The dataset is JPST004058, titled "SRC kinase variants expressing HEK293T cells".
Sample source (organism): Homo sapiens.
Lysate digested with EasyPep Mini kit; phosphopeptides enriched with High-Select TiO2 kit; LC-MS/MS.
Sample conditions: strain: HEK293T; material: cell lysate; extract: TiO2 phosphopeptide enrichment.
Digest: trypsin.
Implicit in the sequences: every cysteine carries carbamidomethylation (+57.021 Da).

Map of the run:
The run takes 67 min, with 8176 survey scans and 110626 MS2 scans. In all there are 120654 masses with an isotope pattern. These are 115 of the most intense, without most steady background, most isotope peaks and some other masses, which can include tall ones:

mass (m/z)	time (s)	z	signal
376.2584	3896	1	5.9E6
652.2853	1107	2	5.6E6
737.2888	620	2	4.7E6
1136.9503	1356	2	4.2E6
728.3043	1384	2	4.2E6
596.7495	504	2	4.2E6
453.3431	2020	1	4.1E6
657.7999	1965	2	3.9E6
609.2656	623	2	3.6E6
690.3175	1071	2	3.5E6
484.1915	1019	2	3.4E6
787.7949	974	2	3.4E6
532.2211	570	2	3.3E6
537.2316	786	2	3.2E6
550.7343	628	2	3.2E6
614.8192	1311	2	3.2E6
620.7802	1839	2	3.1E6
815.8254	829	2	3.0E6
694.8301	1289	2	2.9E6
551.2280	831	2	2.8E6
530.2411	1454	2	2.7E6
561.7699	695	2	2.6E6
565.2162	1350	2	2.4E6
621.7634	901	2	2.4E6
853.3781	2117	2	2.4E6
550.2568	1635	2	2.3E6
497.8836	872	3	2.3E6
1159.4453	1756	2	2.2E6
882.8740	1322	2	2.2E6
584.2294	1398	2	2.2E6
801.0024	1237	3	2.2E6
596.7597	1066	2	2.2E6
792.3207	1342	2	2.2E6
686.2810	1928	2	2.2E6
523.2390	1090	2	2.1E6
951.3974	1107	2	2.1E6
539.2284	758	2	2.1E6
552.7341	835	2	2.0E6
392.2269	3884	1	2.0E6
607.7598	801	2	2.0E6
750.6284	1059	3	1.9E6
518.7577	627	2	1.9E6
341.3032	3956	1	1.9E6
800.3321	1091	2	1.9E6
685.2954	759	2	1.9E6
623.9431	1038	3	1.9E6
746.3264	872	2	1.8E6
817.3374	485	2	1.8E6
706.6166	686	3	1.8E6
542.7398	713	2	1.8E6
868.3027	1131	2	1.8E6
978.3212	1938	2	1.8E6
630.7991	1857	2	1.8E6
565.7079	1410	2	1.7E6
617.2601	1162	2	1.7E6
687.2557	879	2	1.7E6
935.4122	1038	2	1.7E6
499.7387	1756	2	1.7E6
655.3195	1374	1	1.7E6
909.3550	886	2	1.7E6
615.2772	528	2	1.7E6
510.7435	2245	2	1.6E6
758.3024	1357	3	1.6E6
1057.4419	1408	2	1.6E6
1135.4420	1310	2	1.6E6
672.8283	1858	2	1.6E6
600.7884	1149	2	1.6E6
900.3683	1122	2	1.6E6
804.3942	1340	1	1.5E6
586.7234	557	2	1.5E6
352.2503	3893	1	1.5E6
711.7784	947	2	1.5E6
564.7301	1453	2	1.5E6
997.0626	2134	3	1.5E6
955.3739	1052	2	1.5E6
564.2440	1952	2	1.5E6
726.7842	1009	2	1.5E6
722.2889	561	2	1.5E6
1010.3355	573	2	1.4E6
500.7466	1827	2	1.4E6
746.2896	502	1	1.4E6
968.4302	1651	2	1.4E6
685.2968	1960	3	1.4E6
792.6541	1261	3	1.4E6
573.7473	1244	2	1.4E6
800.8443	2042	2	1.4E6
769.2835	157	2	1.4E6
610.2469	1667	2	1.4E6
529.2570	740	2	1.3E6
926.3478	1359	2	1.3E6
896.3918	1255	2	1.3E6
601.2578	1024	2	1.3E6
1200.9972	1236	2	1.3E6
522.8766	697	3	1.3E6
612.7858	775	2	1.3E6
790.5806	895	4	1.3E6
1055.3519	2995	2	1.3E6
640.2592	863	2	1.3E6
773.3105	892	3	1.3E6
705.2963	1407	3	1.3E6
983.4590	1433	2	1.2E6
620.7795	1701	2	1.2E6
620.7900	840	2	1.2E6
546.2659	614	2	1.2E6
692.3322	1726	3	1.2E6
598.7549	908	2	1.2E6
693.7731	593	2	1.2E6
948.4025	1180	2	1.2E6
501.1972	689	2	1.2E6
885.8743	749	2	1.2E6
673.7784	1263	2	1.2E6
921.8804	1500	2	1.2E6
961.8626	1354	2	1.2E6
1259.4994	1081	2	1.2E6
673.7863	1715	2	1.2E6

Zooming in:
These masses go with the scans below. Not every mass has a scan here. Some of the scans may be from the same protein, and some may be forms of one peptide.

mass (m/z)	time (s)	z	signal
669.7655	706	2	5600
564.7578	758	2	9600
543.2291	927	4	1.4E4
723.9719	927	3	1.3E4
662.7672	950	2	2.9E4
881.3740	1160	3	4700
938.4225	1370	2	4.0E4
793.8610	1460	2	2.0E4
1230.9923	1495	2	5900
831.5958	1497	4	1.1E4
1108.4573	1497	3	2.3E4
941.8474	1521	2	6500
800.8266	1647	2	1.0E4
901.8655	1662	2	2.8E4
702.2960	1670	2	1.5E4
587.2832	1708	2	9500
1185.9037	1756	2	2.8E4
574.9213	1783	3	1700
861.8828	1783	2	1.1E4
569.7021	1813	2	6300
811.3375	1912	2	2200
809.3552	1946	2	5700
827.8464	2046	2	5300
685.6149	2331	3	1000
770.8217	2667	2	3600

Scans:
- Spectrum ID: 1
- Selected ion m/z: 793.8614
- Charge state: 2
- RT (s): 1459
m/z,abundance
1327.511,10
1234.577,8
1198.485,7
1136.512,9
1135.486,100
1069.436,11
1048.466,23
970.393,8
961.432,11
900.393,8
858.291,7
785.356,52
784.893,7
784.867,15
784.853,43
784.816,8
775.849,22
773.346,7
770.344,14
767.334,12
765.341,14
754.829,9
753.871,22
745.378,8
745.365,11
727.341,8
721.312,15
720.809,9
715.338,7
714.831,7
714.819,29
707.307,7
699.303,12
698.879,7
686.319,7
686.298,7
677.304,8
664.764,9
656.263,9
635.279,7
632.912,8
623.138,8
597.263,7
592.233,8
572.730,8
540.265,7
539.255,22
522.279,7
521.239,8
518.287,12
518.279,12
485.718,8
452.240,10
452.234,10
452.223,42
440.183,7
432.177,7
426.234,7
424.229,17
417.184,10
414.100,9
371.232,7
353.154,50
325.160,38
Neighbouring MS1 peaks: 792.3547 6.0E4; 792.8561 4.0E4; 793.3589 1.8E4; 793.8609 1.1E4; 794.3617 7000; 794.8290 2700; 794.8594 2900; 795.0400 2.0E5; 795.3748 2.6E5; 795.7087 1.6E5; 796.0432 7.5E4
Peak assignments: a(4) 325.160; b(4) 353.154; y(3)-18 371.232; a(5) 424.229; b(5) 452.223; y(4) 518.279; b(6)-18 521.239; b(6) 539.255; y(11)-18(2+) 677.304; y(11)(2+) 686.319; y(12)(2+) 714.819; b(13)(2+) 720.809; b(13)(2+)+i 721.312; b(8) 727.341; y(13)(2+) 765.341; precursor-18(2+) 784.853; precursor-17(2+) 785.356; y(7) 961.432; y(8) 1048.466; b(10) 1069.436; y(9) 1135.486; b(11) 1198.485; y(10) 1234.577; b(12) 1327.511
Best match: GTGHVSSTY[Phospho]VEELK (99%)

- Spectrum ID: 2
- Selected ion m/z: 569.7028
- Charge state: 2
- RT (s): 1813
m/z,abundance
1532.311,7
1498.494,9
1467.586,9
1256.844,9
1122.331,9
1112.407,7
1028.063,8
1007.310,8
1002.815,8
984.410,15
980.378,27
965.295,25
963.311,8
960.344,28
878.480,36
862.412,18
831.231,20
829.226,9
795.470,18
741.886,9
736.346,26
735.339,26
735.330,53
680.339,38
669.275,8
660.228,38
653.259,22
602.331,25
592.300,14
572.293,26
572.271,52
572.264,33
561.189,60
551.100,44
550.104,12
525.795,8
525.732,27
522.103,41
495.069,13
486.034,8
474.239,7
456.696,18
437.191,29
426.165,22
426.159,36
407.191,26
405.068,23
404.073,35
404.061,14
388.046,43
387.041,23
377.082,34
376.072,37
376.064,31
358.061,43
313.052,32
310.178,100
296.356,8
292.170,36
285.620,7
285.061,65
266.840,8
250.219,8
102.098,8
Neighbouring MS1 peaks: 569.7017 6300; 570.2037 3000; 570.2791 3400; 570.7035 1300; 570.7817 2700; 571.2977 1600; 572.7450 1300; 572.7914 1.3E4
Peak assignments: y(2)-18 292.170; y(2) 310.178; a(2) 376.072; b(2) 404.073; y(3)-18 407.191; int YFD 426.165; precursor-17(2+) 561.189; y(4) 572.271; y(5) 735.339; b(5) 829.226; y(6)-18 960.344
Best match: CY[Phospho]YFDYK (95%)

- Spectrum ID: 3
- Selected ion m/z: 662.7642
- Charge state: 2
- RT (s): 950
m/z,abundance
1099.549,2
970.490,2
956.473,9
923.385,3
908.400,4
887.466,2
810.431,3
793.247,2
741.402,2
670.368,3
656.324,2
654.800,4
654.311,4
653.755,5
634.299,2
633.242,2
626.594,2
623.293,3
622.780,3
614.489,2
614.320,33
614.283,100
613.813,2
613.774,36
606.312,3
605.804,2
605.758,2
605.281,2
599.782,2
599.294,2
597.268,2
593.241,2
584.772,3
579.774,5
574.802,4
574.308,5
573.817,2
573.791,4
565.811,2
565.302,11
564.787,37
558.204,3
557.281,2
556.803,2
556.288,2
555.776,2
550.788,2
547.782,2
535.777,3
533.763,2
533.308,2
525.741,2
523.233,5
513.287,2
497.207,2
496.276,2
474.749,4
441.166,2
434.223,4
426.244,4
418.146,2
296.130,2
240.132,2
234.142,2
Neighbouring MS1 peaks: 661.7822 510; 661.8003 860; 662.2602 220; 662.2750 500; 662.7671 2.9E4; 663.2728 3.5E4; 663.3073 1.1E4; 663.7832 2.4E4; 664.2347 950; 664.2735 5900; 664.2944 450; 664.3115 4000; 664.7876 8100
Peak assignments: y(2) 234.142; b(4)-98 426.244; y(4) 434.223; b(9)-98(2+) 497.207; b(5)-98 593.241; precursor-98(2+) 613.774; y(6) 634.299; precursor-18(2+) 653.755
Best match: S[Phospho]RLSS[Phospho]AEEASK (65%); alternatively SRLS[Phospho]S[Phospho]AEEASK (20%)
The fragments leave the site open.

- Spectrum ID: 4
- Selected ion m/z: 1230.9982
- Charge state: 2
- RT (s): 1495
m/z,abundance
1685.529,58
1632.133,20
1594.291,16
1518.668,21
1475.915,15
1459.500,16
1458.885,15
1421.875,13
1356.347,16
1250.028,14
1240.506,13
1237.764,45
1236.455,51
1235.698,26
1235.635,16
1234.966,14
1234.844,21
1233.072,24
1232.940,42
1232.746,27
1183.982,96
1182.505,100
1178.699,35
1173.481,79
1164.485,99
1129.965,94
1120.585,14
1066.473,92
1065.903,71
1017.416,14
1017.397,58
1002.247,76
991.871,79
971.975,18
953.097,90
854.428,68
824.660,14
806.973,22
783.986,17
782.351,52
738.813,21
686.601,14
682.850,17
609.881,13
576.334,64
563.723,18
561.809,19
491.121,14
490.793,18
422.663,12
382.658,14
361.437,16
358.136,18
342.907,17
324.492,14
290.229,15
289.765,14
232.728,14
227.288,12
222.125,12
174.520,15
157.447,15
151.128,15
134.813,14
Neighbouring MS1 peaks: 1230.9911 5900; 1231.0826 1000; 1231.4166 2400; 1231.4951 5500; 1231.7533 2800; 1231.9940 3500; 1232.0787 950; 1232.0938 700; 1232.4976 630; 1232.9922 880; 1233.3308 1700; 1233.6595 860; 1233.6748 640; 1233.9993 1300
Peak assignments: y(5) 576.334; y(10) 1120.585; y(20)(2+) 1129.965; y(21)-18(2+) 1164.485; y(21)(2+) 1173.481; b(15) 1685.529
Best match: DSHS[Phospho]SEEDEASSQTDLSQTISK (25%); alternatively DS[Phospho]HSSEEDEASSQTDLSQTISK (15%); alternatively DSHSS[Phospho]EEDEASSQTDLSQTISK (10%)
The fragments leave the site open.

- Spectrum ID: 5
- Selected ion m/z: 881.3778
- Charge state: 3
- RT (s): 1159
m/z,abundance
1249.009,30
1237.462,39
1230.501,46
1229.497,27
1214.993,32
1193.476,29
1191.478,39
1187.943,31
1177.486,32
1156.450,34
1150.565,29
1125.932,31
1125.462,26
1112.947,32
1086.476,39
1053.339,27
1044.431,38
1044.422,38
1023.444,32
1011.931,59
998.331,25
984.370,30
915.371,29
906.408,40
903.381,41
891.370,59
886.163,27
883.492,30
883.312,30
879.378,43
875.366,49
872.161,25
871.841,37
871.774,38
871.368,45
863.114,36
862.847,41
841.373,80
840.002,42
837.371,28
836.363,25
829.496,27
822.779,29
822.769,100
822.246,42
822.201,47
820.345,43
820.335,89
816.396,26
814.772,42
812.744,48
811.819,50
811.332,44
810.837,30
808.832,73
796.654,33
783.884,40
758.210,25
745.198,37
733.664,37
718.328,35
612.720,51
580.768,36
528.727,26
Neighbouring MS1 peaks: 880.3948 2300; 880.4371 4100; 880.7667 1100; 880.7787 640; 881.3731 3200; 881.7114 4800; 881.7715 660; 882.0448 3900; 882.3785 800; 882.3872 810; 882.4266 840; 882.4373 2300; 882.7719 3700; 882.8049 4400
Peak assignments: b(13)(2+) 810.837; b(13)(2+)+i 811.332; y(8) 836.363; y(15)-18(2+) 862.847; y(15)(2+) 871.841; precursor-18(3+) 875.366; y(16)(2+) 915.371; b(10) 1086.476; y(19)(2+) 1125.462; b(21)(2+) 1191.478; y(21)(2+) 1229.497
Best match: AIAHYEQSADY[Phospho]YKGEESNSSANK (45%); alternatively AIAHYEQSADYY[Phospho]KGEESNSSANK (45%)
The fragments leave the site open.

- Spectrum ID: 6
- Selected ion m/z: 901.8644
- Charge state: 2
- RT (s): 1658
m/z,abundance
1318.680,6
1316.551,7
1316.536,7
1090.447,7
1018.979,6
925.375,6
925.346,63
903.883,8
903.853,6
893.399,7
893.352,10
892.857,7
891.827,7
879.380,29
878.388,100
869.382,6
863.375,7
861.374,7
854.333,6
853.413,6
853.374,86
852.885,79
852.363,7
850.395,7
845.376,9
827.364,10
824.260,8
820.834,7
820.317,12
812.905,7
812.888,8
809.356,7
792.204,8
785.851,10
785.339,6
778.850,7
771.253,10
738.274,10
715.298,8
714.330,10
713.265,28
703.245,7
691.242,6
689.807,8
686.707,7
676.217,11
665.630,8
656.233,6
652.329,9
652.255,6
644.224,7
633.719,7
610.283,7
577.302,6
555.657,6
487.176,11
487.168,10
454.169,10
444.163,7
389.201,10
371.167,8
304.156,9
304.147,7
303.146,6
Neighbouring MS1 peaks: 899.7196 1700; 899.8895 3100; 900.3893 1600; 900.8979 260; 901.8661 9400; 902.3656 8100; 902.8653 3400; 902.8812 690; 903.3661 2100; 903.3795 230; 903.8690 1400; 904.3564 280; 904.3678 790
Peak assignments: b(2)-17 303.146; b(7)-18(2+) 454.169; b(3) 487.168; b(5) 713.265; y(12)(2+) 820.317; b(7)-98 827.364; precursor-98(2+) 852.885; y(6) 878.388; precursor-18(2+) 892.857; precursor-17(2+) 893.352; b(7) 925.346; y(8) 1090.447; y(10) 1316.551
Best match: YRS[Phospho]PEPDPY[Phospho]LSYR (45%); alternatively YRS[Phospho]PEPDPYLSY[Phospho]R (40%); alternatively YRS[Phospho]PEPDPYLS[Phospho]YR (5%)
The fragments leave the site open.

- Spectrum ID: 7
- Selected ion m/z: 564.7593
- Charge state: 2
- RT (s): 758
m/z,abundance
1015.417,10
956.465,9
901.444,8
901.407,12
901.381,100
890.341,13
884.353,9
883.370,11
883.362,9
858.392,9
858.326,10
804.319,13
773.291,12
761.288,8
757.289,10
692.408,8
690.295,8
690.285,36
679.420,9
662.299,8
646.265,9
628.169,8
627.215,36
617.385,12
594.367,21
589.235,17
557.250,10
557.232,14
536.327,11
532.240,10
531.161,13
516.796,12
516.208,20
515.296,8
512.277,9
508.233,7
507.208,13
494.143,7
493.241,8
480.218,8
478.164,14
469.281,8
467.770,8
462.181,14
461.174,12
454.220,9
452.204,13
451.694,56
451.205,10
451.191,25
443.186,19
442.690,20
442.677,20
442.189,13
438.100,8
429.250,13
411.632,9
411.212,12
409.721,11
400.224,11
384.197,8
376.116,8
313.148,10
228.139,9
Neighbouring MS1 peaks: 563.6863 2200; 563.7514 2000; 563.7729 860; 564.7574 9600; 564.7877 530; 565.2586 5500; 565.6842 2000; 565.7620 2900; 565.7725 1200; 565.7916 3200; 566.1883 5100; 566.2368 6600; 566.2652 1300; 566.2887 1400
Peak assignments: int PNT 313.148; y(7)-18(2+) 442.189; y(7)-17(2+) 442.677; y(7)(2+) 451.191; y(4) 589.235; int PNTAY[Phospho] 627.215; y(5) 690.285; y(6) 804.319; y(7)-18 883.370; y(7)-17 884.353; y(7) 901.381; y(8) 1015.417
Best match: INPNTAY[Phospho]QK (99%)

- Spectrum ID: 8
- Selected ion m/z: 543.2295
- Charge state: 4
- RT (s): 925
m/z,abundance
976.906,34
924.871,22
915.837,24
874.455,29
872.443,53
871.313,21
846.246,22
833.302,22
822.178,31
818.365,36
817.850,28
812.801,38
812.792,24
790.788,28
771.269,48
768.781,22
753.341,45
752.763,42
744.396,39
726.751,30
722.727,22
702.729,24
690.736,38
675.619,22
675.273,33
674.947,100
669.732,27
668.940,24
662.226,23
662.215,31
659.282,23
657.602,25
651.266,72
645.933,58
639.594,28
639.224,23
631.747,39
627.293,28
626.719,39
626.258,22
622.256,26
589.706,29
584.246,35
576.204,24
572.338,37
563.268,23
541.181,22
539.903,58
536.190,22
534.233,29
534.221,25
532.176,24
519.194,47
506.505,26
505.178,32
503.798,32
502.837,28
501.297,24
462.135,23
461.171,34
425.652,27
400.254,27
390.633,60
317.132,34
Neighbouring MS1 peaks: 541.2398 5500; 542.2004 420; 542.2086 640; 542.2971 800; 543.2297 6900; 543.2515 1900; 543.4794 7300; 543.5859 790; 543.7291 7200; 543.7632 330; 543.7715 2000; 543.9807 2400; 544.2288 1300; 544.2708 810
Peak assignments: y(4) 400.254; y(5) 501.297; int HDEH 519.194; b(5) 536.190; y(6) 572.338; y(17)(3+) 622.256; y(12)(2+) 627.293; y(18)(3+) 651.266; y(19)(3+) 674.947; b(19)(3+) 675.273; y(14)(2+) 753.341; b(13)(2+) 771.269; b(14)-18(2+) 790.788; y(15)(2+) 817.850; y(9) 872.443
Best match: FASDDEHDEHDENGATGPVK (99%)

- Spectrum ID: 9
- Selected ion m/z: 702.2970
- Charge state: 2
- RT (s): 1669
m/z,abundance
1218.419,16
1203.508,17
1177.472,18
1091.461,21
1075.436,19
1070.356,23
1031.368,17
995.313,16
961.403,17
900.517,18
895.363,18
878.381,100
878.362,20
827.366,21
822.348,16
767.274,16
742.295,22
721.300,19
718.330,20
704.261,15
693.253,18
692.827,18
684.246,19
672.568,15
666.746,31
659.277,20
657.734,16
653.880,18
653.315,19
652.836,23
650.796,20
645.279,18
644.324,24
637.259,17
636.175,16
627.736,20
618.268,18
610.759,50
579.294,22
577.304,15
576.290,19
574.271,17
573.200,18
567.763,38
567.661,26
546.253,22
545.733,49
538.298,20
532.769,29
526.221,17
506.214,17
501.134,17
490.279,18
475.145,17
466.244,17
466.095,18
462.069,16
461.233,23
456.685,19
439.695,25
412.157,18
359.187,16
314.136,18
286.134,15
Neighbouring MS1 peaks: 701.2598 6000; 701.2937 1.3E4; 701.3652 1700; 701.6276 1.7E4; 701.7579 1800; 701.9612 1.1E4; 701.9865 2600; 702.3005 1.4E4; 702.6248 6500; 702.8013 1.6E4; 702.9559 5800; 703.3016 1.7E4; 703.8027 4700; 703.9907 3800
Peak assignments: b(3) 314.136; y(6)(2+) 439.695; b(5) 526.221; y(4) 538.298; y(8)(2+) 545.733; precursor-98(2+) 653.315; y(6) 878.381
Best match: SPEPDPY[Phospho]LSYR (70%); alternatively SPEPDPYLSY[Phospho]R (20%)
The fragments leave the site open.

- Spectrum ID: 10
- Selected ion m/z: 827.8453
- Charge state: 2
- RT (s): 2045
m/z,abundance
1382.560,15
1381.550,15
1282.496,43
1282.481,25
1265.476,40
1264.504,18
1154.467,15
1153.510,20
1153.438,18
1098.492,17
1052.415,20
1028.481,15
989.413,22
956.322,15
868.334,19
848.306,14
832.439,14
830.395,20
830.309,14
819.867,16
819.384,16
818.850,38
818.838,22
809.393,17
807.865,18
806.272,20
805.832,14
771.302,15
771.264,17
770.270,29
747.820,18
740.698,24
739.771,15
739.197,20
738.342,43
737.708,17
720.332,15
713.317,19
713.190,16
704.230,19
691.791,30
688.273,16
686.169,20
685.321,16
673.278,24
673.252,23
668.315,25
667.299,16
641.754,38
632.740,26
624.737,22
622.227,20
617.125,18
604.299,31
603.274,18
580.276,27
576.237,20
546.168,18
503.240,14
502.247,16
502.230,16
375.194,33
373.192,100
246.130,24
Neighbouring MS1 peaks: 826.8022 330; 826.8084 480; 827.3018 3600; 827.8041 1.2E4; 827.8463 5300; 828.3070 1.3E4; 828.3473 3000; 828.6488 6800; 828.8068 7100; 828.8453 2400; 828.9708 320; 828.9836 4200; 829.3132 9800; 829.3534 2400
Peak assignments: a(2) 246.130; b(3) 373.192; b(4) 502.230; y(4) 580.276; b(5) 603.274; y(10)-18(2+) 632.740; y(10)(2+) 641.754; y(5) 667.299; y(6)-18 720.332; y(6) 738.342; y(12)(2+) 747.820; y(7) 809.393; precursor-18(2+) 818.838; y(8) 1052.415; y(9) 1153.438; y(10)-18 1264.504; y(10)-17 1265.476; y(10) 1282.496; y(11) 1381.550; y(11)+i 1382.560
Best match: CLVETY[Phospho]AASFEER (99%)

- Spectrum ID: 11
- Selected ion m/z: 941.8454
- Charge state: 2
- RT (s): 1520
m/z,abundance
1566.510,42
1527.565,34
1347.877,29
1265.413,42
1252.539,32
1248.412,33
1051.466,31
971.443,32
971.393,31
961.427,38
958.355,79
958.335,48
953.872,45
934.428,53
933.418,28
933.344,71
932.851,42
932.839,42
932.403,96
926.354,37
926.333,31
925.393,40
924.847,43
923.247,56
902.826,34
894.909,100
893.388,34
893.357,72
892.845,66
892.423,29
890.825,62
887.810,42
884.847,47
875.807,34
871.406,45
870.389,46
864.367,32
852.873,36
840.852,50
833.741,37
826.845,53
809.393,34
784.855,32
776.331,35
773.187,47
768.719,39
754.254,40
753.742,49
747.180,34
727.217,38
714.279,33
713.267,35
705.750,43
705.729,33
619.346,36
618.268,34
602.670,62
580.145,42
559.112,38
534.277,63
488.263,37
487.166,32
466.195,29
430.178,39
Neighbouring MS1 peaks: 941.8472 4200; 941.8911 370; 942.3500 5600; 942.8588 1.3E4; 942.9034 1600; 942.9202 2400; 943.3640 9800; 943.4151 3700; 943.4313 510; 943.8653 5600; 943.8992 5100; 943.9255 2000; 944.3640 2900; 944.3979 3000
Peak assignments: no assignments
Best match: no confident match

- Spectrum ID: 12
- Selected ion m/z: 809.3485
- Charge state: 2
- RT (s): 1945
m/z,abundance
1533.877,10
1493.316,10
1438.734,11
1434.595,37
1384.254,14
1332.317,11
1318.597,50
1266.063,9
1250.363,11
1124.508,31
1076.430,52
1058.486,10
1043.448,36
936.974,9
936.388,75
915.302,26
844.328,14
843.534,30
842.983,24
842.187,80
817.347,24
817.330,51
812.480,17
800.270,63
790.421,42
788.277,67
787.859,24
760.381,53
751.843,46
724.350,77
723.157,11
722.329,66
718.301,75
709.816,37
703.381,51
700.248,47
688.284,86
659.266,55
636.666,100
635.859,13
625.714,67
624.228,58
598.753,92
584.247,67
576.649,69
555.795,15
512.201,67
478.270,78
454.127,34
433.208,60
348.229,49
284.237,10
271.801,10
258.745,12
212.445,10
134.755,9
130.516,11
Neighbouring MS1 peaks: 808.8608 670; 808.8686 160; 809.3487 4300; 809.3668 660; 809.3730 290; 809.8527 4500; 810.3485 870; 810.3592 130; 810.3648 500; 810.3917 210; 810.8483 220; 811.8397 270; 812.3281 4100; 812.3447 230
Peak assignments: y(4) 478.270; b(6)-98 659.266; y(6) 703.381; y(7) 790.421; b(8)-98 817.330; b(8) 915.302
Best match: S[Phospho]PEFSEASPQMSLK (85%)

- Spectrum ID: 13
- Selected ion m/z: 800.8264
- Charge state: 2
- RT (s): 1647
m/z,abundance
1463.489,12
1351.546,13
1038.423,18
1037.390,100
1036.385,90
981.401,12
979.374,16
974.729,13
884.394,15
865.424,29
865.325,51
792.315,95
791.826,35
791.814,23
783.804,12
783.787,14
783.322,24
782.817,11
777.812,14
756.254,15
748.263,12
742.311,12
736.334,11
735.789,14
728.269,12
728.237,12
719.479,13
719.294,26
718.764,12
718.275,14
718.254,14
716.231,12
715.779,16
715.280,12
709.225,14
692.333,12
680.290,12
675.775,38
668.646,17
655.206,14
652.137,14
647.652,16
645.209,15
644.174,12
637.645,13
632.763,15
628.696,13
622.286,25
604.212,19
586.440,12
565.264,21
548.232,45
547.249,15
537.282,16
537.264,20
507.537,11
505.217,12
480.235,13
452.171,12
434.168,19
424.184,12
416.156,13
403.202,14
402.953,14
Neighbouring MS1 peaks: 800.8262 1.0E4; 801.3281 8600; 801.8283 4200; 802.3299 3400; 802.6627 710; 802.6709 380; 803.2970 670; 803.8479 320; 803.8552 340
Peak assignments: a(4) 424.184; b(4)-18 434.168; b(4) 452.171; a(5) 537.264; b(5)-18 547.249; b(5)-17 548.232; b(5) 565.264; y(4) 604.212; b(6) 622.286; y(11)(2+) 675.775; y(5) 718.254; y(12)(2+) 719.294; b(7) 736.334; precursor-18(2+) 791.814; precursor-17(2+) 792.315; y(6) 865.325; y(7) 979.374; y(8) 1036.385; y(8)+i 1037.390
Best match: YSSNLGNFNY[Phospho]GER (99%)

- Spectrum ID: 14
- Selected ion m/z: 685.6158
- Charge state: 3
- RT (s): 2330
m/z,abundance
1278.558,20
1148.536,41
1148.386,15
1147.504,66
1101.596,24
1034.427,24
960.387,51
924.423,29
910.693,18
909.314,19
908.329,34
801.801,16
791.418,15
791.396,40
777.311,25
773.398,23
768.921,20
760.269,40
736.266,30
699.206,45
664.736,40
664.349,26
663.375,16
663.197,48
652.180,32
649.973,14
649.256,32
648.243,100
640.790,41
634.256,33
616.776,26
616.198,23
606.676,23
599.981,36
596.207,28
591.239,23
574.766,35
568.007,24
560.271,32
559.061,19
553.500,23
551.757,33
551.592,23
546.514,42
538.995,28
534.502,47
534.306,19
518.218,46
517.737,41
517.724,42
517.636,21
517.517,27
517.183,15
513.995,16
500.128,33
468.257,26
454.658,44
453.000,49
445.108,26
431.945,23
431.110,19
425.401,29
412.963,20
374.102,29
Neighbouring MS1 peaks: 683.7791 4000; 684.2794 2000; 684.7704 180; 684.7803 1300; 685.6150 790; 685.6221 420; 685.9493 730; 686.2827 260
Peak assignments: int SY[Phospho]N 445.108; y(7)(2+) 454.658; b(8)(2+) 517.724; b(5) 534.306; y(5) 648.243; y(6)-17 760.269; b(7)-18 773.398; b(7) 791.396; y(7) 908.329; b(8) 1034.427; b(9) 1147.504; b(10) 1278.558
Best match: HPVSLEQY[Phospho]LMEGSY[Phospho]NK (85%)

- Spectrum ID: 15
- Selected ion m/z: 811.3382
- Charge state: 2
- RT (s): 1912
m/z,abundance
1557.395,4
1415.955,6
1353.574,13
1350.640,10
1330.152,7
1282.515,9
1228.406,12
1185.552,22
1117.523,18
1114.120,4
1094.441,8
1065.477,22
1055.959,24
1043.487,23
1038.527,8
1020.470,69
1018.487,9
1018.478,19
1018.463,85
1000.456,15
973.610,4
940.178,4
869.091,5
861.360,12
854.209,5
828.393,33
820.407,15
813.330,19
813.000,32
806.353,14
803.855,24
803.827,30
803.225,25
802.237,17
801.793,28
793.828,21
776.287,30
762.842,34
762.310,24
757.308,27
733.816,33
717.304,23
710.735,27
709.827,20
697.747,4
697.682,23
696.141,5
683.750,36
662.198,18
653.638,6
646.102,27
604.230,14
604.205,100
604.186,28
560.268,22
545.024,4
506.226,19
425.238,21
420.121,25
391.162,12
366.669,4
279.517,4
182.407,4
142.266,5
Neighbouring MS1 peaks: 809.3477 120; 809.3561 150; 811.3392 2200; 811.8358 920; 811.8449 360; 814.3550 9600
Peak assignments: y(5)-98 506.226; b(5) 560.268; y(5) 604.205; b(13)-98(2+) 709.827; b(9)-18 1000.456; b(9) 1018.463; b(11) 1282.515
Best match: KQSESEDTLPS[Phospho]FSS (70%); alternatively KQSESEDTLPSFS[Phospho]S (20%)
The fragments leave the site open.

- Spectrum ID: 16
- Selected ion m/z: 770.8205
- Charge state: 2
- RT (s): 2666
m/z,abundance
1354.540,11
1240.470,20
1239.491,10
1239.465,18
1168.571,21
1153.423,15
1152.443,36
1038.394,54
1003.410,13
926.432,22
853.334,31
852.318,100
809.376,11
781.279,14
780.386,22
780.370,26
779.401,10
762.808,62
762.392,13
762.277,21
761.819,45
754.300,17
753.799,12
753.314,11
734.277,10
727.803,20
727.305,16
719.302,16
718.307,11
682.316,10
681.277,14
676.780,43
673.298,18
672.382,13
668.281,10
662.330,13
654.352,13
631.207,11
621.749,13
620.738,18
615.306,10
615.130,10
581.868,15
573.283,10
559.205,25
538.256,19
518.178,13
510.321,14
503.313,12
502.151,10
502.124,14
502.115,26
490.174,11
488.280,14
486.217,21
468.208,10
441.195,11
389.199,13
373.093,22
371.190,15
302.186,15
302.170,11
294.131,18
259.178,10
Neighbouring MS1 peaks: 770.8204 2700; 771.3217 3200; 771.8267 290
Peak assignments: b(3) 502.124; y(6) 682.316; precursor-18(2+) 761.819; b(5) 762.277; y(8) 926.432; y(10) 1168.571
Best match: Y[Phospho]EELFPAFSDSR (90%)

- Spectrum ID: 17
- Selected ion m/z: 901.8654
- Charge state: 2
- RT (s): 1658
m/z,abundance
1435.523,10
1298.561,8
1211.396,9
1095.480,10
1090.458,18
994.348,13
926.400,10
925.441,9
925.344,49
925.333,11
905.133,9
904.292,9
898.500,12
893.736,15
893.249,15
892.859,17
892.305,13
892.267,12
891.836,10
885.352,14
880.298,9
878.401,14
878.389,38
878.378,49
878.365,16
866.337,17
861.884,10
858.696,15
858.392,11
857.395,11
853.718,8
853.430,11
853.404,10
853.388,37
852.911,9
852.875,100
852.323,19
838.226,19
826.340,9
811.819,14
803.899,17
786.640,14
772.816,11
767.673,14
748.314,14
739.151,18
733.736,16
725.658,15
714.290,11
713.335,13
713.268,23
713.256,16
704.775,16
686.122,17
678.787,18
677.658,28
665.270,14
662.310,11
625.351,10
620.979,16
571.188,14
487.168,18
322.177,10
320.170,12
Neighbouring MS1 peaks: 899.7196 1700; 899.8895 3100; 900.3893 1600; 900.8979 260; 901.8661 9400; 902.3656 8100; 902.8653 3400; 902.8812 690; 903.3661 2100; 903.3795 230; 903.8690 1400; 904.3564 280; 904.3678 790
Peak assignments: b(2) 320.170; b(3) 487.168; b(5) 713.268; y(12)-17(2+) 811.819; precursor-98(2+) 852.875; y(6) 878.378; precursor-18(2+) 892.859; b(7) 925.344; y(8) 1090.458
Best match: YRS[Phospho]PEPDPYLSY[Phospho]R (40%); alternatively YRS[Phospho]PEPDPY[Phospho]LSYR (25%); alternatively Y[Phospho]RSPEPDPYLSY[Phospho]R (10%); alternatively YRS[Phospho]PEPDPYLS[Phospho]YR (5%)
The fragments leave the site open.

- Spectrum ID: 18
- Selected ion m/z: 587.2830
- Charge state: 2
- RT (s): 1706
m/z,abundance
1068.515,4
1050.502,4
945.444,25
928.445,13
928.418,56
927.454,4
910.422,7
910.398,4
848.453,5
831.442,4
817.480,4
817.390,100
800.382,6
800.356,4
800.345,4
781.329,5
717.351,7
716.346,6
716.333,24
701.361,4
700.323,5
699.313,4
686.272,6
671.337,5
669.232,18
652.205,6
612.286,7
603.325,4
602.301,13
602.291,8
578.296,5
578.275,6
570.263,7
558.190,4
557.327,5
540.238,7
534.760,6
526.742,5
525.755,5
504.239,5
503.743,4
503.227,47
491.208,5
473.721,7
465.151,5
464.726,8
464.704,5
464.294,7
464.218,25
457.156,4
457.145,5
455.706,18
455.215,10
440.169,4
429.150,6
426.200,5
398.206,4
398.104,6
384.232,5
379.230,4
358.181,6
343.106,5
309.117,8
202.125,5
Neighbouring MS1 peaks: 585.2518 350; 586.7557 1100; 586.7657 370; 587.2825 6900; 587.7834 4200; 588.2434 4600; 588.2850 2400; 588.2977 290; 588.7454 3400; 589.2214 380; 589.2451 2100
Peak assignments: int VY[Phospho] 343.106; int NVY[Phospho] 457.145; y(7)-18(2+) 464.218; y(7)-17(2+) 464.704; y(3) 503.227; precursor-18(2+) 578.275; y(4) 602.291; b(6) 671.337; y(5)-17 699.313; y(5) 716.333; y(6)-17 800.356; y(6) 817.390; y(7)-17 928.418; y(7) 945.444
Best match: DIQTNVY[Phospho]IK (99%)

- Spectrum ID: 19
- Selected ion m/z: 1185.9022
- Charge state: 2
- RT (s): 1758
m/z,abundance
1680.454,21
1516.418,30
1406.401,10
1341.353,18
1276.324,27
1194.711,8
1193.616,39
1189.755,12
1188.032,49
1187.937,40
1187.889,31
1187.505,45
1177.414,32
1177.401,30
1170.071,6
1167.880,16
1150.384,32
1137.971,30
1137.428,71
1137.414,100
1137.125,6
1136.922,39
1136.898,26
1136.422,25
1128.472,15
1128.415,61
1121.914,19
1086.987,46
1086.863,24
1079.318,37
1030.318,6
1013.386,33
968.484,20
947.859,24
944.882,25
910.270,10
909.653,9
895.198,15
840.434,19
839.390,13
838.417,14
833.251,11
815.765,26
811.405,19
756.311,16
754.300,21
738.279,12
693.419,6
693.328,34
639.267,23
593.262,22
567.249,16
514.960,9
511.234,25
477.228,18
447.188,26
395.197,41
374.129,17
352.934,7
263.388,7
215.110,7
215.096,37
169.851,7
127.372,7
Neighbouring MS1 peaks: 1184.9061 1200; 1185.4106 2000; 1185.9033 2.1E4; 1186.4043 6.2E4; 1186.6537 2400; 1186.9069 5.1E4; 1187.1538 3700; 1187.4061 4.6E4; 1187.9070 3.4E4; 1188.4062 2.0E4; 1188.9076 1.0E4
Peak assignments: no assignments
Best match: not identified

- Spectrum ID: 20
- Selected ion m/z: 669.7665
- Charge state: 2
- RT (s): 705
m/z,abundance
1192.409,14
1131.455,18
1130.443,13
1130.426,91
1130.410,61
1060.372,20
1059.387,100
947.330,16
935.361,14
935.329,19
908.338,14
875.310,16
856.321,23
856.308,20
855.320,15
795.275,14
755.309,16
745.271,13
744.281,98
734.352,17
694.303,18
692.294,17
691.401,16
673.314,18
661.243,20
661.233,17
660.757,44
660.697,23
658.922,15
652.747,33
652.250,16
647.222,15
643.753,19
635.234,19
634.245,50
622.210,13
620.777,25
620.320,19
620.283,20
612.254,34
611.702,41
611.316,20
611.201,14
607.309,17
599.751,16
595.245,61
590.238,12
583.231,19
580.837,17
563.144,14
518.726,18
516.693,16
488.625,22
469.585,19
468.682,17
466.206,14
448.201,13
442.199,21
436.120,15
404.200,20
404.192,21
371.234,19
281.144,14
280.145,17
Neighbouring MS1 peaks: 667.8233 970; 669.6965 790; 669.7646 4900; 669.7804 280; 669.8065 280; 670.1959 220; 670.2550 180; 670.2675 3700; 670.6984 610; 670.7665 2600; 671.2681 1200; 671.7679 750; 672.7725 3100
Peak assignments: b(3) 280.145; y(3) 404.200; b(5)-18 448.201; b(5) 466.206; b(9)(2+) 516.693; b(6) 595.245; precursor-98(2+) 620.777; y(10)(2+) 634.245; y(4) 647.222; precursor-18(2+) 660.757; precursor-17(2+) 661.243; b(7) 692.294; y(5) 744.281; y(6)-18 855.320; y(6)-17 856.308; b(8) 935.329; y(8) 1059.387; y(9) 1130.426; b(10) 1192.409
Best match: AHAGEEPY[Phospho]PCK (99%)

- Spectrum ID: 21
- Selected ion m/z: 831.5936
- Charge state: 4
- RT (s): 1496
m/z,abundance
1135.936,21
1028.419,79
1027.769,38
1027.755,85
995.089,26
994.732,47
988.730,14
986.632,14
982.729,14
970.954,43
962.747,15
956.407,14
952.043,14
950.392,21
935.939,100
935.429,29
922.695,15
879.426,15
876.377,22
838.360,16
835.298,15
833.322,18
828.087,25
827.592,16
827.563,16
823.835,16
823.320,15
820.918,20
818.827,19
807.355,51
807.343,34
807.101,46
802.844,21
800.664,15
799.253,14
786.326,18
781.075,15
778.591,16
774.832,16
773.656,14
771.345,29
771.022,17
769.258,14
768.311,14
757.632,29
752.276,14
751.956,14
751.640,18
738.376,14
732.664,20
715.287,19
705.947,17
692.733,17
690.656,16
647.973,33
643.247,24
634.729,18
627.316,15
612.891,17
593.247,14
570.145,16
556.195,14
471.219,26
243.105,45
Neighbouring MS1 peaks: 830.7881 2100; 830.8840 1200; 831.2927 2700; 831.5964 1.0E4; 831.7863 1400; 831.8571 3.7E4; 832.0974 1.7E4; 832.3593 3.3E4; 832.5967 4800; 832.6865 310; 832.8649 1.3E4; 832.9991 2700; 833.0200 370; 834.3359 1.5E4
Peak assignments: b(2) 243.105; b(4) 471.219; y(11)(2+) 627.316; y(18)(3+) 690.656; b(6) 715.287; b(7)-18 768.311; b(7) 786.326; precursor-98(4+) 807.101; precursor-98(4+)+i 807.355; y(16)(2+) 935.429; y(17)(2+) 970.954; y(26)(3+) 994.732; y(27)(3+) 1027.755
Best match: NQVEEDAEDS[Phospho]GEADDEEKPEIHKPGQNSF (90%)

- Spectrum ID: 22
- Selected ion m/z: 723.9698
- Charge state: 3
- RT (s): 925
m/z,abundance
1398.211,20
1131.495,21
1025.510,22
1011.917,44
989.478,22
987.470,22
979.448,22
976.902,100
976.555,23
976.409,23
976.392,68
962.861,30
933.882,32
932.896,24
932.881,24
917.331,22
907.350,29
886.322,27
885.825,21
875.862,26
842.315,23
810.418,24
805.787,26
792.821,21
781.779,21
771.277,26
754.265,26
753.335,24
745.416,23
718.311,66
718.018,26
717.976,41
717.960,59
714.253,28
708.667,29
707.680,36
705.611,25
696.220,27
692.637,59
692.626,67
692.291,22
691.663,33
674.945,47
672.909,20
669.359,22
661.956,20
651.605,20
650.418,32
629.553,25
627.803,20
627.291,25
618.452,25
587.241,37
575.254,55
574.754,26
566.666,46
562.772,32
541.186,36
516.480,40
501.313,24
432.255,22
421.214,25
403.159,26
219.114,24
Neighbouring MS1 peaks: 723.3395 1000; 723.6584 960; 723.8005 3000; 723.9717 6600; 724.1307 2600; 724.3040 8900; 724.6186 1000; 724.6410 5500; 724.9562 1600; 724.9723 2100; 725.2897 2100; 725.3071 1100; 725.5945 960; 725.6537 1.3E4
The same neutral mass as scan 8, at another charge and at about the same time. The peaks in common include scan 8's b(13)(2+), y(12)(2+), y(14)(2+) and y(19)(3+).
Peak assignments: b(2) 219.114; b(4)-18 403.159; y(5) 501.313; y(11)(2+) 562.772; y(12)(2+) 627.291; y(19)(3+) 674.945; b(12)(2+) 714.253; precursor-18(3+) 717.960; y(14)(2+) 753.335; b(13)(2+) 771.277; b(16)(2+) 885.825; b(16)(2+)+i 886.322; b(8) 917.331; y(17)(2+) 932.881; b(18)(2+) 962.861; y(18)(2+) 976.392; y(18)(2+)+i 976.902; y(10) 987.470; y(19)(2+) 1011.917
Best match: FASDDEHDEHDENGATGPVK (99%)

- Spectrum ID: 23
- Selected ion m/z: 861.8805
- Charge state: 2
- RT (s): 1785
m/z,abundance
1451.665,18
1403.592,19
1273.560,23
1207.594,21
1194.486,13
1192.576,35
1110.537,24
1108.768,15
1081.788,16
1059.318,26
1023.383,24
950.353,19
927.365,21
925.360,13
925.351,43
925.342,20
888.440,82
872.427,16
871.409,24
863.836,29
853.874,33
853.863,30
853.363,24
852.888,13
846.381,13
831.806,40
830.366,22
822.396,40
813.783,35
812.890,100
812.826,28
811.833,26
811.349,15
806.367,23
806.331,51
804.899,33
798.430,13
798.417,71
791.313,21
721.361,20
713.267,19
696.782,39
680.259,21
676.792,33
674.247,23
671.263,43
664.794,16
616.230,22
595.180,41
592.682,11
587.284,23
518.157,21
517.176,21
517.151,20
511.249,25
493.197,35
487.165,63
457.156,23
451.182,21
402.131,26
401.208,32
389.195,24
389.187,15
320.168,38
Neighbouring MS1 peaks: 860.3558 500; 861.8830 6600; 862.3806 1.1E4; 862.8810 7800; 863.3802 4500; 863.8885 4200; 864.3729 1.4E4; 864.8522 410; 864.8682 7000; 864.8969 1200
Peak assignments: b(2) 320.168; b(3)-98 389.195; b(3) 487.165; b(5) 713.267; y(6) 798.417; precursor-98(2+) 812.890; precursor-18(2+) 852.888; precursor-17(2+) 853.363; precursor-17(2+)+i 853.863; b(7) 925.342; y(11) 1403.592
Best match: YRS[Phospho]PEPDPYLSYR (90%)

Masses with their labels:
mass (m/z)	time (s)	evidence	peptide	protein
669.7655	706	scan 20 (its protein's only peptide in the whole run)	AHAGEEPY[Phospho]PCK	ZNF124 (rests on one peptide)
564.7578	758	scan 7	INPNTAY[Phospho]QK	PPP4R3B (or a close relative)
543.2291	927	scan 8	FASDDEHDEHDENGATGPVK	SSB
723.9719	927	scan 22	FASDDEHDEHDENGATGPVK	SSB
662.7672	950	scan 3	S[Phospho]RLSS[Phospho]AEEASK (site uncertain)	FRA10AC1
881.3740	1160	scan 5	AIAHYEQSADY[Phospho]YKGEESNSSANK (site uncertain)	NAPA (or a close relative)
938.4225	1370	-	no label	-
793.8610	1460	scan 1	GTGHVSSTY[Phospho]VEELK	PPP4R3B
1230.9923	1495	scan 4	DSHS[Phospho]SEEDEASSQTDLSQTISK (only a guess)	TOR1AIP1, if the peptide is right
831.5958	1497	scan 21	NQVEEDAEDS[Phospho]GEADDEEKPEIHKPGQNSF	WDHD1
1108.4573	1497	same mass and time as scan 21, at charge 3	NQVEEDAEDS[Phospho]GEADDEEKPEIHKPGQNSF	WDHD1
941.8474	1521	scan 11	no label	-
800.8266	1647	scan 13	YSSNLGNFNY[Phospho]GER	a variant or close relative of API5
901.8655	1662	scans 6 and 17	YRS[Phospho]PEPDPY[Phospho]LSYR (site uncertain)	CLK3
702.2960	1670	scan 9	SPEPDPY[Phospho]LSYR (site uncertain)	CLK3
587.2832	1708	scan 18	DIQTNVY[Phospho]IK	PSMD8
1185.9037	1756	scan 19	no label	-
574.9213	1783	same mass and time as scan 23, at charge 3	YRS[Phospho]PEPDPYLSYR	CLK3
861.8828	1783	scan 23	YRS[Phospho]PEPDPYLSYR	CLK3
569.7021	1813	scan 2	CY[Phospho]YFDYK	PSMD8
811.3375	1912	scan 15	KQSESEDTLPS[Phospho]FSS (site uncertain)	PLEKHA3
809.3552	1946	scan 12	S[Phospho]PEFSEASPQMSLK	NEK1
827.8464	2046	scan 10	CLVETY[Phospho]AASFEER	TRMT13
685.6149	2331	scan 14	HPVSLEQY[Phospho]LMEGSY[Phospho]NK	PSMD8
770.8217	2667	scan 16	Y[Phospho]EELFPAFSDSR	NAPA

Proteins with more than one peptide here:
- Scans 1 and 7: 2 peptides of Serine/threonine-protein phosphatase 4 regulatory subunit 3B (PPP4R3B, Q5MIZ7). These scans cover residues 23-36 and 56-64 of its 849 residues. 1 of the peptides could also come from a close relative.
- Scans 2, 14 and 18: 3 peptides of 26S proteasome non-ATPase regulatory subunit 8 (PSMD8, P48556). These scans cover residues 173-179 and 219-243 of its 350 residues.
- Scans 5 and 16: 2 peptides of Alpha-soluble NSF attachment protein (NAPA, P54920). These scans cover residues 141-163 and 228-239 of its 295 residues. 1 of the peptides could also come from a close relative.
- Scans 6, 9 and 23: 2 peptides of Dual specificity protein kinase CLK3 (CLK3, P49761). These scans cover residues 7-19 of its 490 residues. Scan 17 may belong here too.